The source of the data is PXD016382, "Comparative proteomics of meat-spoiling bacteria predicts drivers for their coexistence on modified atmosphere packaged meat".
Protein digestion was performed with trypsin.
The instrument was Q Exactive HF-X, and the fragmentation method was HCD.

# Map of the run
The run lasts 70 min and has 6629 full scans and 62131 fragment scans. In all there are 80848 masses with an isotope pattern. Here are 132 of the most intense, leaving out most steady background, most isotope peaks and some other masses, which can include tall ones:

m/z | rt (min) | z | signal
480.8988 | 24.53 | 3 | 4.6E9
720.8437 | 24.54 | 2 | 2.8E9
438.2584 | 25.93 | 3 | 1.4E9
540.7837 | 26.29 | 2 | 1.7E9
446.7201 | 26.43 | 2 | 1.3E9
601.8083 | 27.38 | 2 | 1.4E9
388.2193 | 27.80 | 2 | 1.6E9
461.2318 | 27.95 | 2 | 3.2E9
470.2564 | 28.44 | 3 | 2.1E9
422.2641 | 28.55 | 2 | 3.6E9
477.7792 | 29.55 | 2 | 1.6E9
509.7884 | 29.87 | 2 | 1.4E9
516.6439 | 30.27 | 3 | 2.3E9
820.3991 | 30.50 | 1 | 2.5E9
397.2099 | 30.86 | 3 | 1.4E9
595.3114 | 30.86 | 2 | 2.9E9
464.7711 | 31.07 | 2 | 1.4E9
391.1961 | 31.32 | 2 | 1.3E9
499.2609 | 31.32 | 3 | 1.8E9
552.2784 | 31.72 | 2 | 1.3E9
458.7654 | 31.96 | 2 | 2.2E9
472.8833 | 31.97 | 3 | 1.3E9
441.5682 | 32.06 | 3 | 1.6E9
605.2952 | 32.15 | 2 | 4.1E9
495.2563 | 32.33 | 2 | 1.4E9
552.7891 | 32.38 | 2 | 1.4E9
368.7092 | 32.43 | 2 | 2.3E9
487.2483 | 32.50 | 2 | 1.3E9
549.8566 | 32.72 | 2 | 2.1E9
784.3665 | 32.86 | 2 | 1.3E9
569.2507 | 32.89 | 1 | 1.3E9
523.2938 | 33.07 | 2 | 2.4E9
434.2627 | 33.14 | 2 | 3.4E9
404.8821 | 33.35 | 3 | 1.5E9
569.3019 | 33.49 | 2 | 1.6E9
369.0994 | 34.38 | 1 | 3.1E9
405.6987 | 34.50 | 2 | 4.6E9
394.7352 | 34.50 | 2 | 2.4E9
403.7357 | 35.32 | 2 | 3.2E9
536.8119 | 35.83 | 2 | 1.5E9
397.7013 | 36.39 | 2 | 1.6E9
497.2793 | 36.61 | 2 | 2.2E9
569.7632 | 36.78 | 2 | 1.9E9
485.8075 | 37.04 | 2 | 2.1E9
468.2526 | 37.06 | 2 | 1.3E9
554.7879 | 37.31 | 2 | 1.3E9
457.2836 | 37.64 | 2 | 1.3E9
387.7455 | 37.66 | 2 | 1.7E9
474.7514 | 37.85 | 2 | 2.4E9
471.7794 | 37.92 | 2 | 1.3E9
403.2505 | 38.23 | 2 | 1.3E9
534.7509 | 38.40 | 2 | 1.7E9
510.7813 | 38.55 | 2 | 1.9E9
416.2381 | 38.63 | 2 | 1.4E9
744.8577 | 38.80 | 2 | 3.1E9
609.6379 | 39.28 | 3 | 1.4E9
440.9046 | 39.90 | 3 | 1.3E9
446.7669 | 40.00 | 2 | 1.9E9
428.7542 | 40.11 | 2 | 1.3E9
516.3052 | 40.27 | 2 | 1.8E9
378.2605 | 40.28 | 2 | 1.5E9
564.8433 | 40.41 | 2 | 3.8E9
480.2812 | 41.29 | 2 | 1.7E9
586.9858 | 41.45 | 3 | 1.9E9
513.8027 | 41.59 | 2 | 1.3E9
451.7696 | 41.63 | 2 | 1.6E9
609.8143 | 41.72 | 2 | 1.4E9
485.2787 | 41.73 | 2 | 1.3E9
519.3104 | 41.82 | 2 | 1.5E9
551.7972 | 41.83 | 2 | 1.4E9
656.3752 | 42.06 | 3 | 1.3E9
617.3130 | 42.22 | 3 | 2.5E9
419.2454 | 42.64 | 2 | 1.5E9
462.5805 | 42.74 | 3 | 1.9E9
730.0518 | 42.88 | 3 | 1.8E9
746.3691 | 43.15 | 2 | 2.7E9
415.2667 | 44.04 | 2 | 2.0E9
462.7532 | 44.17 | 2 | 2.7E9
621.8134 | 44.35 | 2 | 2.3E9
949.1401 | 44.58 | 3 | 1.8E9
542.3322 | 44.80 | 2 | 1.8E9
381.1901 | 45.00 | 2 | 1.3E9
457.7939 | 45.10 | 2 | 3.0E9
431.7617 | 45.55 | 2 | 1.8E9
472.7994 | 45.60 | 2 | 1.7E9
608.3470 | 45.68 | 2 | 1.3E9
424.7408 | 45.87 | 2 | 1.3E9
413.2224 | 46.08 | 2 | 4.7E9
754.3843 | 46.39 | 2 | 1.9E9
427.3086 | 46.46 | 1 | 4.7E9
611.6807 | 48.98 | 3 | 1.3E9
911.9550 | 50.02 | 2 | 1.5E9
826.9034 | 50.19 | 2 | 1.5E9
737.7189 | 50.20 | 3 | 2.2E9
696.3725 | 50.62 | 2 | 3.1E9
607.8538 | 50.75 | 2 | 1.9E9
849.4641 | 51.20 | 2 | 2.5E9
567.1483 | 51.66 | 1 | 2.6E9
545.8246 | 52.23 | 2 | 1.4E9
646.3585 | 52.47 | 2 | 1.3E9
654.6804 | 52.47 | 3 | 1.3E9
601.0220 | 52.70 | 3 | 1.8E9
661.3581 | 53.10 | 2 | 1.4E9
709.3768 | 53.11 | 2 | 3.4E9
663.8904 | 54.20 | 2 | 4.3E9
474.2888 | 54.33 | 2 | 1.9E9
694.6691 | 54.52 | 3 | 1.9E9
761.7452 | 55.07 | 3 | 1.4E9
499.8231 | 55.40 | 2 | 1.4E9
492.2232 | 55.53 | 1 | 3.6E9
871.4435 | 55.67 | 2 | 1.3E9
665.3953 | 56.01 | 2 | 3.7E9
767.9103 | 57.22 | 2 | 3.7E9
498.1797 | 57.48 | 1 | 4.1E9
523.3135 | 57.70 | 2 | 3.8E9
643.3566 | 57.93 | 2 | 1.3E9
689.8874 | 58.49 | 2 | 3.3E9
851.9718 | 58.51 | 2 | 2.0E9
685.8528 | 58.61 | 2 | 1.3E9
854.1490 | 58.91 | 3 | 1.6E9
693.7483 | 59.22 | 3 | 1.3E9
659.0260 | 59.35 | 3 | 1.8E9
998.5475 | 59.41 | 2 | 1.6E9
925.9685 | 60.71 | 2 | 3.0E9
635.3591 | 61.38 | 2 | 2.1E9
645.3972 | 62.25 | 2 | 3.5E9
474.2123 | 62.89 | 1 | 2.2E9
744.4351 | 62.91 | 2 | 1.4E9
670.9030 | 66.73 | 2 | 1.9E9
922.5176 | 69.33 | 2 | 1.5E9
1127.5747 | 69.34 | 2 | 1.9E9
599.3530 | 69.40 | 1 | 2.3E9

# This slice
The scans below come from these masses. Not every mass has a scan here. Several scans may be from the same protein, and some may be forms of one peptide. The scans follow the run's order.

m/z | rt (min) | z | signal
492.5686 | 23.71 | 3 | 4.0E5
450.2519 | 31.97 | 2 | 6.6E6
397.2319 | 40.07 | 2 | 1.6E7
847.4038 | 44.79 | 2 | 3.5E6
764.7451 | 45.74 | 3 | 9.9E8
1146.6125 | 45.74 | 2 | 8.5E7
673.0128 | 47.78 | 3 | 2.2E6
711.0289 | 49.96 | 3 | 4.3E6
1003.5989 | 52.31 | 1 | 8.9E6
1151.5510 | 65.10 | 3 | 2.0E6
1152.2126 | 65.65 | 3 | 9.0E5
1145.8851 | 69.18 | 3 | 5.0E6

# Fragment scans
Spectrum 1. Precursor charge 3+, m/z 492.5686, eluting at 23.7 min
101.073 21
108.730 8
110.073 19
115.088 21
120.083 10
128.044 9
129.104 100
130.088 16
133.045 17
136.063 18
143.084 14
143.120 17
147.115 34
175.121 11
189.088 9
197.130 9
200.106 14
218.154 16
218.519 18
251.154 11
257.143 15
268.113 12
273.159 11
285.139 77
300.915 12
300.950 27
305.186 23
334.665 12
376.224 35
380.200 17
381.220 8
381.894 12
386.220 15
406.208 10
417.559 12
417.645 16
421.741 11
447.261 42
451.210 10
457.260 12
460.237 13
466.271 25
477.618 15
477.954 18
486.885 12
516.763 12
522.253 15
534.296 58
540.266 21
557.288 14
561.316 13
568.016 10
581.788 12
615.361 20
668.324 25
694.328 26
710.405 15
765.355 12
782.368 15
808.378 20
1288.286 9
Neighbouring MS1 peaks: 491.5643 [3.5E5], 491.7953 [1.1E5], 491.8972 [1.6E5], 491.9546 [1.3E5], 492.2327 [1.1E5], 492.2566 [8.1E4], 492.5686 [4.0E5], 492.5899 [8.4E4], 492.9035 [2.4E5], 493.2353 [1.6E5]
Peaks accounted for:
147.115 → y1 +K
218.154 → y2 +A
305.186 → y3 +S
376.224 → y4 +A
447.261 → y5 +A
534.296 → y6 +S
694.328 → y7 +C[Carbamidomethyl]
808.378 → y8 +N
285.139 → b2 +FH
540.266 → b5 +PSA
668.324 → b6 +Q
334.665 → b6++
782.368 → b7 +N
129.104 → y1-H2O
130.088 → y1-NH3
522.253 → b5-H2O
257.143 → a2
115.088 → int. AA-CO
143.084 → int. AA
200.106 → int. AQ
101.073 → immonium Q
110.073 → immonium H
120.083 → immonium F
133.045 → immonium C(cam)
Best hit: FHPSAQNC[Carbamidomethyl]SAASAK (very strong)
Protein: Aldehyde-alcohol dehydrogenase (adhE, A0AAW9JXB7)

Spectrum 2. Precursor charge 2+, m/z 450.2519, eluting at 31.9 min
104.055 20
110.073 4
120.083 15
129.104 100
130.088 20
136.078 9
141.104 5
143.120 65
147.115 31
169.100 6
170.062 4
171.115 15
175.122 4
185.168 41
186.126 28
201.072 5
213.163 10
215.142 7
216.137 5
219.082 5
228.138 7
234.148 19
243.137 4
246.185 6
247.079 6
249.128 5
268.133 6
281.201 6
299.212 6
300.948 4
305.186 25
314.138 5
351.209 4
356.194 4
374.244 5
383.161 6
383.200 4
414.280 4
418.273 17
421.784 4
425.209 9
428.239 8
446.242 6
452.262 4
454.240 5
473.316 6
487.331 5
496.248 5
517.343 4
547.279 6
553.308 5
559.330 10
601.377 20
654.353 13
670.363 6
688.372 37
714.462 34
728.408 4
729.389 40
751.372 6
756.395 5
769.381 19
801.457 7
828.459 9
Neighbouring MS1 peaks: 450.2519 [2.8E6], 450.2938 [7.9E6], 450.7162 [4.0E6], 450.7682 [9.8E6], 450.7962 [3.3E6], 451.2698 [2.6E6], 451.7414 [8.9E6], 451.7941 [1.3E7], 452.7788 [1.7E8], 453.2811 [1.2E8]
Peaks accounted for:
147.115 → y1 +K
234.148 → y2 +S
305.186 → y3 +A
418.273 → y4 +I
517.343 → y5 +V
729.389 → y7 +N[Ammonia-loss]D
828.459 → y8 +V
171.115 → b2 +AV
268.133 → b3 +N[Ammonia-loss]
383.161 → b4 +D
129.104 → y1-H2O
130.088 → y1-NH3
216.137 → y2-H2O
356.194 → y7-H2O++
143.120 → a2
425.209 → int. N[Ammonia-loss]DVI
Best hit: AVN[Ammonia-loss]DVIASK (moderate)
Protein: Aldehyde-alcohol dehydrogenase (adhE, A0AAW9JXB7), if the peptide is right

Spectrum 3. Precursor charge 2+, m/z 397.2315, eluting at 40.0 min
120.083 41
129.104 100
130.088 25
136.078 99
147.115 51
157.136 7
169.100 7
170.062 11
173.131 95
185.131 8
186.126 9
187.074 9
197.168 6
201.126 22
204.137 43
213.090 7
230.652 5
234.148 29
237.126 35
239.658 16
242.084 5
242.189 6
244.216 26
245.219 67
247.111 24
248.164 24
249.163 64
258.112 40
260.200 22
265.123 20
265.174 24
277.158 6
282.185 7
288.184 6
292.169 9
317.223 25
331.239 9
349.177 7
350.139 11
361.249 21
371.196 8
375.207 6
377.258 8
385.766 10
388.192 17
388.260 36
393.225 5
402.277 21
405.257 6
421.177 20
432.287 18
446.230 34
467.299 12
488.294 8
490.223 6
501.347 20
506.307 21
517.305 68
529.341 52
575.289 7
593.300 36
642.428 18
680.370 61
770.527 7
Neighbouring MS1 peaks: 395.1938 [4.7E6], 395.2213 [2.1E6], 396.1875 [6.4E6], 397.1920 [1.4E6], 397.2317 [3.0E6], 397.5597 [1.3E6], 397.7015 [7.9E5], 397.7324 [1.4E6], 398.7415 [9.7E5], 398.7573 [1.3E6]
Peaks accounted for:
147.115 → y1 +K
260.200 → y2 +I
331.239 → y3 +A
402.277 → y4 +A
517.305 → y5 +D
680.370 → y6 +Y
277.158 → b2 +LY
129.104 → y1-H2O
130.088 → y1-NH3
242.189 → y2-H2O
249.163 → a2
258.112 → int. DAA
350.139 → int. YDA
371.196 → int. DAAI
421.177 → int. YDAA
136.078 → immonium Y
Best hit: LYDAAIK (very strong)
Protein: Aldehyde-alcohol dehydrogenase (adhE, A0AAW9JXB7)

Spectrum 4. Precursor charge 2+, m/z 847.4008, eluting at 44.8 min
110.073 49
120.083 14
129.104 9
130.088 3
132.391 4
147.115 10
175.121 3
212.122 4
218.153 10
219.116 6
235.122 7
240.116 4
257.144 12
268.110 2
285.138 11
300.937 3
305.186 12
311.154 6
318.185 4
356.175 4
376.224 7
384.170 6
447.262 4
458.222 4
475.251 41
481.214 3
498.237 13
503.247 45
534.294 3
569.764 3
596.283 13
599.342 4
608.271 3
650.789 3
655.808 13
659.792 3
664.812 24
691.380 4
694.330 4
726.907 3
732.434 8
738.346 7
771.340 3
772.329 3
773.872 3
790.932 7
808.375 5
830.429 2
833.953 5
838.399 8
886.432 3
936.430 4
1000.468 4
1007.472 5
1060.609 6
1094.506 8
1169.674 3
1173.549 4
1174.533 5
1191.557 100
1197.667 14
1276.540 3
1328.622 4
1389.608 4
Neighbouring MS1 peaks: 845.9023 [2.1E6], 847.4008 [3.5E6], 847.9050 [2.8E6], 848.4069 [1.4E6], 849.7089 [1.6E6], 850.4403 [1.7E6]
Against scan 1, this peptide measures about 218.10 Da heavier. Shared peaks include that scan's y1, y2, y3, y4, y5, y6, y7 and y8. Moved by the same mass: that scan's b2 to 503.247 (b4 here), b6 to 886.432 (b8 here), b7 to 1000.468 (b9 here).
Peaks accounted for:
147.115 → y1 +K
218.153 → y2 +A
305.186 → y3 +S
376.224 → y4 +A
447.262 → y5 +A
534.294 → y6 +S
694.330 → y7 +C[Carbamidomethyl]
808.375 → y8 +N
936.430 → y9 +Q
1007.472 → y10 +A
1094.506 → y11 +S
1191.557 → y12 +P
596.283 → y12++
1328.622 → y13 +H
664.812 → y13++
738.346 → y14++ +F
773.872 → y15++ +A
219.116 → b2 +FA
503.247 → b4 +FH
886.432 → b8
1000.468 → b9 +N
659.792 → b12++ +C[Carbamidomethyl]SA
1389.608 → b13 +A
129.104 → y1-H2O
130.088 → y1-NH3
1173.549 → y12-H2O
1174.533 → y12-NH3
655.808 → y13-H2O++
650.789 → b12-H2O++
475.251 → a4
838.399 → prec-H2O++
235.122 → int. HP
257.144 → int. FH-CO
285.138 → int. FH
356.175 → int. AFH
498.237 → int. PSAQN
110.073 → immonium H
120.083 → immonium F
Best hit: FAFHPSAQNC[Carbamidomethyl]SAASAK (very strong)
Protein: Aldehyde-alcohol dehydrogenase (adhE, A0AAW9JXB7)

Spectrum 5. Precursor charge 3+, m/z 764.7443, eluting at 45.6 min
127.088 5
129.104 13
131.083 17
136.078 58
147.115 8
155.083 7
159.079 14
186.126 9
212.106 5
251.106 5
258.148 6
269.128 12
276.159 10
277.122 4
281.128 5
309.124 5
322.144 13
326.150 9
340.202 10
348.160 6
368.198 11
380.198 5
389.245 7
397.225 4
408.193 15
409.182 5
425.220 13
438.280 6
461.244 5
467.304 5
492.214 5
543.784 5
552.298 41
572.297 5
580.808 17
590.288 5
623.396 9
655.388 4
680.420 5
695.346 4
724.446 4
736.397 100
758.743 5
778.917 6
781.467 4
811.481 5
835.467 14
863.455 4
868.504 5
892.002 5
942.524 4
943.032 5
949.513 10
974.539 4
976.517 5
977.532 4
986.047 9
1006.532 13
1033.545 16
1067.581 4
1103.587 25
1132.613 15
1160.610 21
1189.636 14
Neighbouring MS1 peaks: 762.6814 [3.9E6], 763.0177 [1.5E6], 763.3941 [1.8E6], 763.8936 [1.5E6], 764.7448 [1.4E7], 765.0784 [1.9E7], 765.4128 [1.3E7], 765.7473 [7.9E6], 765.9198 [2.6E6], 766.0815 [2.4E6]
Peaks accounted for:
147.115 → y1 +K
276.159 → y2 +E
389.245 → y3 +I
736.397 → y6 +PSY
835.467 → y7 +V
949.513 → y8 +N
1006.532 → y9 +G
1103.587 → y10 +P
552.298 → y10++
1160.610 → y11 +G
580.808 → y11++
892.002 → y18++
942.524 → y19++ +T
986.047 → y20++ +S
1067.581 → y21++ +Y
159.079 → b2 +SA
322.144 → b3 +Y
695.346 → b7
976.517 → b10 +PAL
1033.545 → b11 +G
1132.613 → b12 +V
1189.636 → b13 +G
778.917 → b17++
129.104 → y1-H2O
258.148 → y2-H2O
543.784 → y10-NH3++
572.297 → y11-NH3++
977.532 → y20-NH3++
492.214 → b5-H2O
131.083 → a2
758.743 → prec-H2O+++
127.088 → int. GP-CO
155.083 → int. GP
186.126 → int. GK
212.106 → int. GPG
251.106 → int. YS
269.128 → int. PGN
326.150 → int. GPGN
348.160 → int. PSY
368.198 → int. PGNV
438.280 → int. PALGV
461.244 → int. PSYI
590.288 → int. PSYIE
136.078 → immonium Y
943.032 → y19++ iso1
Best hit: SAYSTGKPALGVGPGNVPSYIEK (very strong)
Protein: Aldehyde-alcohol dehydrogenase (adhE, A0AAW9JXB7)

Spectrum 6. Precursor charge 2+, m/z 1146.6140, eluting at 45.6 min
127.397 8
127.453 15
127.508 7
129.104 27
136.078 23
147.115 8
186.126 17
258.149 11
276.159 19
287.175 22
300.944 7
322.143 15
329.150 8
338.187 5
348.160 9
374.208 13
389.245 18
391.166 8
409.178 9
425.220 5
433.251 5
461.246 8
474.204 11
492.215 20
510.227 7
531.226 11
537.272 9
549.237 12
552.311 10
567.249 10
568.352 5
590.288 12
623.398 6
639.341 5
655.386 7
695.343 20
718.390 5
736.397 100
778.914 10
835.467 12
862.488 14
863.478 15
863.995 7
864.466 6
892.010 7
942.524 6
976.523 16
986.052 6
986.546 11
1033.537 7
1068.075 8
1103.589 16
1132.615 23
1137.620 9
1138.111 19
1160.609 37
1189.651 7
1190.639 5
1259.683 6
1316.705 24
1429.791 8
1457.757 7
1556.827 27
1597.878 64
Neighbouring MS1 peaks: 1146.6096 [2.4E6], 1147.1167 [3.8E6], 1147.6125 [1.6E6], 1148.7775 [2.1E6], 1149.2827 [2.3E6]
The same neutral mass as scan 5, at another charge and at about the same time. Shared peaks include scan 5's y3, y6, y7, y10, y11, y18++, y19++ and y20++.
Peaks accounted for:
147.115 → y1 +K
276.159 → y2 +E
389.245 → y3 +I
552.311 → y4 +Y
639.341 → y5 +S
736.397 → y6 +P
835.467 → y7 +V
1103.589 → y10 +PGN
1160.609 → y11 +G
1259.683 → y12 +V
1316.705 → y13 +G
1429.791 → y14 +L
1597.878 → y16 +PA
892.010 → y18++ +GK
942.524 → y19++ +T
986.052 → y20++ +S
322.143 → b3 +SAY
409.178 → b4 +S
510.227 → b5 +T
567.249 → b6 +G
695.343 → b7 +K
976.523 → b10 +PAL
1033.537 → b11 +G
1132.615 → b12 +V
1457.757 → b16
1556.827 → b17 +V
778.914 → b17++
129.104 → y1-H2O
258.149 → y2-H2O
718.390 → y6-H2O
391.166 → b4-H2O
492.215 → b5-H2O
549.237 → b6-H2O
1138.111 → prec-NH3++
186.126 → int. GK
287.175 → int. TGK
348.160 → int. PSY
374.208 → int. STGK
461.246 → int. PSYI
590.288 → int. PSYIE
136.078 → immonium Y
986.546 → y20++ iso1
Best hit: SAYSTGKPALGVGPGNVPSYIEK (very strong)
Protein: Aldehyde-alcohol dehydrogenase (adhE, A0AAW9JXB7)

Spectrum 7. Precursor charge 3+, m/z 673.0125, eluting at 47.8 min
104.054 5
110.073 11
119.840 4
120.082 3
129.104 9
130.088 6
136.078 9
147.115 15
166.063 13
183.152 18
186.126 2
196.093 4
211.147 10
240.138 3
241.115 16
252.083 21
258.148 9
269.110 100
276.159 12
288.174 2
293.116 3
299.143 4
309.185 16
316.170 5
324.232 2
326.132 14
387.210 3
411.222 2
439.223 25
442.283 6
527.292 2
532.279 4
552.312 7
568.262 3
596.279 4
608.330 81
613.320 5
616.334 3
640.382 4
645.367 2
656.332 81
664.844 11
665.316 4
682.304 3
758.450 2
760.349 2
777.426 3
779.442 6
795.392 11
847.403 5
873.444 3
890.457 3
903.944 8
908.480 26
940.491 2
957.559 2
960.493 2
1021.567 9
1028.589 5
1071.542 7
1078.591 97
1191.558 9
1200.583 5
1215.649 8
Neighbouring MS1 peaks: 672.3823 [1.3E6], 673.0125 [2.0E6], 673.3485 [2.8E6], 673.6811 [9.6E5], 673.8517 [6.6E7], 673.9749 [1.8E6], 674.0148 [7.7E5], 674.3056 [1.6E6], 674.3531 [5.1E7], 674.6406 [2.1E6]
Against scan 4, the neutral mass is about 323.23 Da heavier. The peaks in common include that scan's y1, y12 and y12++.
Peaks accounted for:
147.115 → y1 +K
1191.558 → y12
596.279 → y12++
847.403 → y16++
903.944 → y17++ +I
960.493 → y18++ +I
211.147 → b2 +PI
324.232 → b3 +I
129.104 → y1-H2O
130.088 → y1-NH3
183.152 → a2
110.073 → immonium H
120.082 → immonium F
Best hit: PIIFAFHPSAQNC[Carbamidomethyl]SAASAK (moderate)
Protein: Aldehyde-alcohol dehydrogenase (adhE, A0AAW9JXB7), if the peptide is right

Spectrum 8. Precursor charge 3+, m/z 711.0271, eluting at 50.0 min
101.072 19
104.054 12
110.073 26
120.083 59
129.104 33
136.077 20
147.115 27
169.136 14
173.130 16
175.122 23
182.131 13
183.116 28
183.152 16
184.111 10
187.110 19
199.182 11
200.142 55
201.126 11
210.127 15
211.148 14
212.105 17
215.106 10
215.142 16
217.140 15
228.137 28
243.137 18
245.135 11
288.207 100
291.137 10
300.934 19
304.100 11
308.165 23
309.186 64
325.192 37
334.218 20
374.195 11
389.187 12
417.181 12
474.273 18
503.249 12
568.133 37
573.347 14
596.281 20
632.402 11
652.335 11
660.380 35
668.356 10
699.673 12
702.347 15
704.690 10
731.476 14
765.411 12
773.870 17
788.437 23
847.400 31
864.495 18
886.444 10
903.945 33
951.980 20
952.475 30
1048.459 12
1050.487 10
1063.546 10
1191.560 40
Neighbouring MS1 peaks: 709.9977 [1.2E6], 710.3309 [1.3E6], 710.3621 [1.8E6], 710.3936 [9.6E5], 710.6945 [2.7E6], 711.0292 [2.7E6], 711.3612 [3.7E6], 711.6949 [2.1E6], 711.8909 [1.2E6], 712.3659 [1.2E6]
Compared with scan 4, the neutral mass is about 437.27 Da heavier. Recurring here: that scan's y1, y12, y12++ and y15++.
Peaks accounted for:
147.115 → y1 +K
1191.560 → y12
596.281 → y12++
773.870 → y15++ +AFH
847.400 → y16++ +F
903.945 → y17++ +I
212.105 → b2 +NP
325.192 → b3 +I
129.104 → y1-H2O
200.142 → y2-H2O
201.126 → y2-NH3
951.980 → y18-NH3++
308.165 → b3-NH3
184.111 → a2
503.249 → int. FAFH
101.072 → immonium Q
110.073 → immonium H
120.083 → immonium F
952.475 → y18-NH3++ iso1
Best hit: NPIIFAFHPSAQNC[Carbamidomethyl]SAASAK (strong)
Protein: Aldehyde-alcohol dehydrogenase (adhE, A0AAW9JXB7)

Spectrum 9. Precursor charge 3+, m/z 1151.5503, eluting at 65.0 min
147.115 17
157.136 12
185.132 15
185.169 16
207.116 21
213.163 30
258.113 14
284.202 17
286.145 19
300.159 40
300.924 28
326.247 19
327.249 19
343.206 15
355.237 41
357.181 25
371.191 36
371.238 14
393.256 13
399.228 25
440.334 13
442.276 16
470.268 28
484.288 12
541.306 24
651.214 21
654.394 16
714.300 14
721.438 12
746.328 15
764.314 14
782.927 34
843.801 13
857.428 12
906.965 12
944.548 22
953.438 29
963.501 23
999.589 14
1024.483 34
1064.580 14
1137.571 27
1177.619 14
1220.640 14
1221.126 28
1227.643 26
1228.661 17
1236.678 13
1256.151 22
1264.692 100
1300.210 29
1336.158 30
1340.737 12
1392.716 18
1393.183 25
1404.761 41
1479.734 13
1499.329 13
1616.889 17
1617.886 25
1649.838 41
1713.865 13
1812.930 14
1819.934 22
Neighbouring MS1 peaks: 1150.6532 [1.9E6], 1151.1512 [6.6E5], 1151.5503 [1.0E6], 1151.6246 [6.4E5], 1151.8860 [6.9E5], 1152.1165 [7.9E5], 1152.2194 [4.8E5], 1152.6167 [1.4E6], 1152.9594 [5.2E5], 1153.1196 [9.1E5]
Peaks accounted for:
147.115 → y1 +K
393.256 → y3 +FV
721.438 → y6 +KAE
1064.580 → y9 +DEV
1227.643 → y10 +Y
1340.737 → y11 +I
1713.865 → y14 +DEE
857.428 → y14++
1812.930 → y15 +V
906.965 → y15++
963.501 → y16++ +I
1220.640 → y21++
1256.151 → y22++ +A
1336.158 → y23++ +C[Carbamidomethyl]
1392.716 → y24++ +I
651.214 → b6-H2O
207.116 → a2
Best hit: SFDN[Deamidated]GM[Oxidation]IC[Carbamidomethyl]ASEQAVIVDEEIYDEVKAEFVK (moderate); SFDNGM[Oxidation]IC[Carbamidomethyl]ASEQAVIVDEEIYDEVKAEFVK isolated at M+1 (very weak)
Protein: Aldehyde-alcohol dehydrogenase (adhE, A0AAW9JXB7)

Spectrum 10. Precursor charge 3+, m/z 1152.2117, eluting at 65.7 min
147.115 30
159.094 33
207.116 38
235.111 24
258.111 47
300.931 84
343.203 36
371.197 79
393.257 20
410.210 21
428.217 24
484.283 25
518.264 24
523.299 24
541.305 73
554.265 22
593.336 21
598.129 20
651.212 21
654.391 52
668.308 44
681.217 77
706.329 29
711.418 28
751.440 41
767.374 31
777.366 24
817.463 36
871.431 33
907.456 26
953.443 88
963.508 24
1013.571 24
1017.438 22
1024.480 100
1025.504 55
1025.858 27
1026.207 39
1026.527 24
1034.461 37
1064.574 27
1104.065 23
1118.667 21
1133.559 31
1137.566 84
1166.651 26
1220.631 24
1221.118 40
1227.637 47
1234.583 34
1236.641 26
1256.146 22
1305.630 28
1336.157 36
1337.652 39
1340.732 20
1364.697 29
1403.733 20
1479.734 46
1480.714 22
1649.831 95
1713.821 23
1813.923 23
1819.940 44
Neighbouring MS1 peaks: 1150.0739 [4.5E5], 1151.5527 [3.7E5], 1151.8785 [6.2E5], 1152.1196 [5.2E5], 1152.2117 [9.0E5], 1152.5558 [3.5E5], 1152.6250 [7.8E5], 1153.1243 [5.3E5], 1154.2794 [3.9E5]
Peaks accounted for:
147.115 → y1 +K
393.257 → y3 +FV
593.336 → y5 +AE
1064.574 → y9
1227.637 → y10 +Y
1340.732 → y11 +I
1713.821 → y14 +DEE
963.508 → y16++ +IV
1220.631 → y21++
1256.146 → y22++ +A
1336.157 → y23++ +C[Carbamidomethyl]
235.111 → b2 +SF
1104.065 → y19-NH3++
651.212 → b6-H2O
207.116 → a2
Best hit: SFDN[Deamidated]GM[Oxidation]IC[Carbamidomethyl]ASEQAVIVDEEIYDEVKAEFVK isolated at M+2 (strong)
Protein: Aldehyde-alcohol dehydrogenase (adhE, A0AAW9JXB7)

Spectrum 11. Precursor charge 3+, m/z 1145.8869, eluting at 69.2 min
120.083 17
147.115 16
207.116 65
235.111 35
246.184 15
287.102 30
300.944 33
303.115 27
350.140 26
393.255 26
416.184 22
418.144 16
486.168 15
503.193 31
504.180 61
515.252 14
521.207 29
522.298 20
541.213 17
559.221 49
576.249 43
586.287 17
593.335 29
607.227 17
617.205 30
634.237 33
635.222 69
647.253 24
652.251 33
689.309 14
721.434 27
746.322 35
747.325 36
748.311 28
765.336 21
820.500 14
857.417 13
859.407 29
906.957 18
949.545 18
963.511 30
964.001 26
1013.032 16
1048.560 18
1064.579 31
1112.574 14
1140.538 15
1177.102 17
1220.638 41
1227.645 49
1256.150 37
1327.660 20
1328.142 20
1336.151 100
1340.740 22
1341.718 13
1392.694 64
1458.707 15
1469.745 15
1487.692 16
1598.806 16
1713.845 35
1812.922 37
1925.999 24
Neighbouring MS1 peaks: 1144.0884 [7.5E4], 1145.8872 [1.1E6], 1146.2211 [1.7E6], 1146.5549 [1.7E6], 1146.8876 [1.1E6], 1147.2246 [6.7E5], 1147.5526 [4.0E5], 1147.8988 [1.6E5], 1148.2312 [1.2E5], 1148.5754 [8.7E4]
Peaks accounted for:
147.115 → y1 +K
246.184 → y2 +V
393.255 → y3 +F
522.298 → y4 +E
593.335 → y5 +A
721.434 → y6 +K
820.500 → y7 +V
949.545 → y8 +E
1064.579 → y9 +D
1227.645 → y10 +Y
1340.740 → y11 +I
1469.745 → y12 +E
1598.806 → y13 +E
1713.845 → y14 +D
857.417 → y14++
1812.922 → y15 +V
906.957 → y15++
1925.999 → y16 +I
963.511 → y16++
1013.032 → y17++ +V
1048.560 → y18++ +A
1112.574 → y19++ +Q
1177.102 → y20++ +E
1220.638 → y21++ +S
1256.150 → y22++ +A
1336.151 → y23++ +C[Carbamidomethyl]
1392.694 → y24++ +I
235.111 → b2 +SF
350.140 → b3 +D
521.207 → b5 +NG
652.251 → b6 +M
765.336 → b7 +I
1327.660 → y23-NH3++
503.193 → b5-H2O
504.180 → b5-NH3
634.237 → b6-H2O
635.222 → b6-NH3
747.325 → b7-H2O
748.311 → b7-NH3
207.116 → a2
287.102 → int. DNG
303.115 → int. NGM
416.184 → int. ASEQ
418.144 → int. DNGM
120.083 → immonium F
Best hit: SFDNGMIC[Carbamidomethyl]ASEQAVIVDEEIYDEVKAEFVK (very strong)
Protein: Aldehyde-alcohol dehydrogenase (adhE, A0AAW9JXB7)

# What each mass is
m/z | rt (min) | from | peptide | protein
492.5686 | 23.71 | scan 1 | FHPSAQNC[Carbamidomethyl]SAASAK | adhE
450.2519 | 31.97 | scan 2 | AVN[Ammonia-loss]DVIASK (uncertain) | adhE, if the peptide is right
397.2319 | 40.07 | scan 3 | LYDAAIK | adhE
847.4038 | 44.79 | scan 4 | FAFHPSAQNC[Carbamidomethyl]SAASAK | adhE
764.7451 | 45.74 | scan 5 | SAYSTGKPALGVGPGNVPSYIEK | adhE
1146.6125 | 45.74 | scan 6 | SAYSTGKPALGVGPGNVPSYIEK | adhE
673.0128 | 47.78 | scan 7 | PIIFAFHPSAQNC[Carbamidomethyl]SAASAK (uncertain) | adhE, if the peptide is right
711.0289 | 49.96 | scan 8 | NPIIFAFHPSAQNC[Carbamidomethyl]SAASAK | adhE
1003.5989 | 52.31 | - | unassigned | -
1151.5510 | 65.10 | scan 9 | SFDN[Deamidated]GM[Oxidation]IC[Carbamidomethyl]ASEQAVIVDEEIYDEVKAEFVK (modification uncertain) | adhE
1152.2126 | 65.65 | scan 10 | SFDN[Deamidated]GM[Oxidation]IC[Carbamidomethyl]ASEQAVIVDEEIYDEVKAEFVK isolated at M+2 | adhE
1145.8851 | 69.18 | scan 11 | SFDNGMIC[Carbamidomethyl]ASEQAVIVDEEIYDEVKAEFVK | adhE

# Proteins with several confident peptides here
- Scans 1, 3, 4, 5, 6, 8, 9, 10 and 11: 6 peptides of Aldehyde-alcohol dehydrogenase (adhE, A0AAW9JXB7). These scans cover residues 145-164, 166-172, 214-236 and 252-281 of its 869 residues. Scans 2 and 7 may belong here too.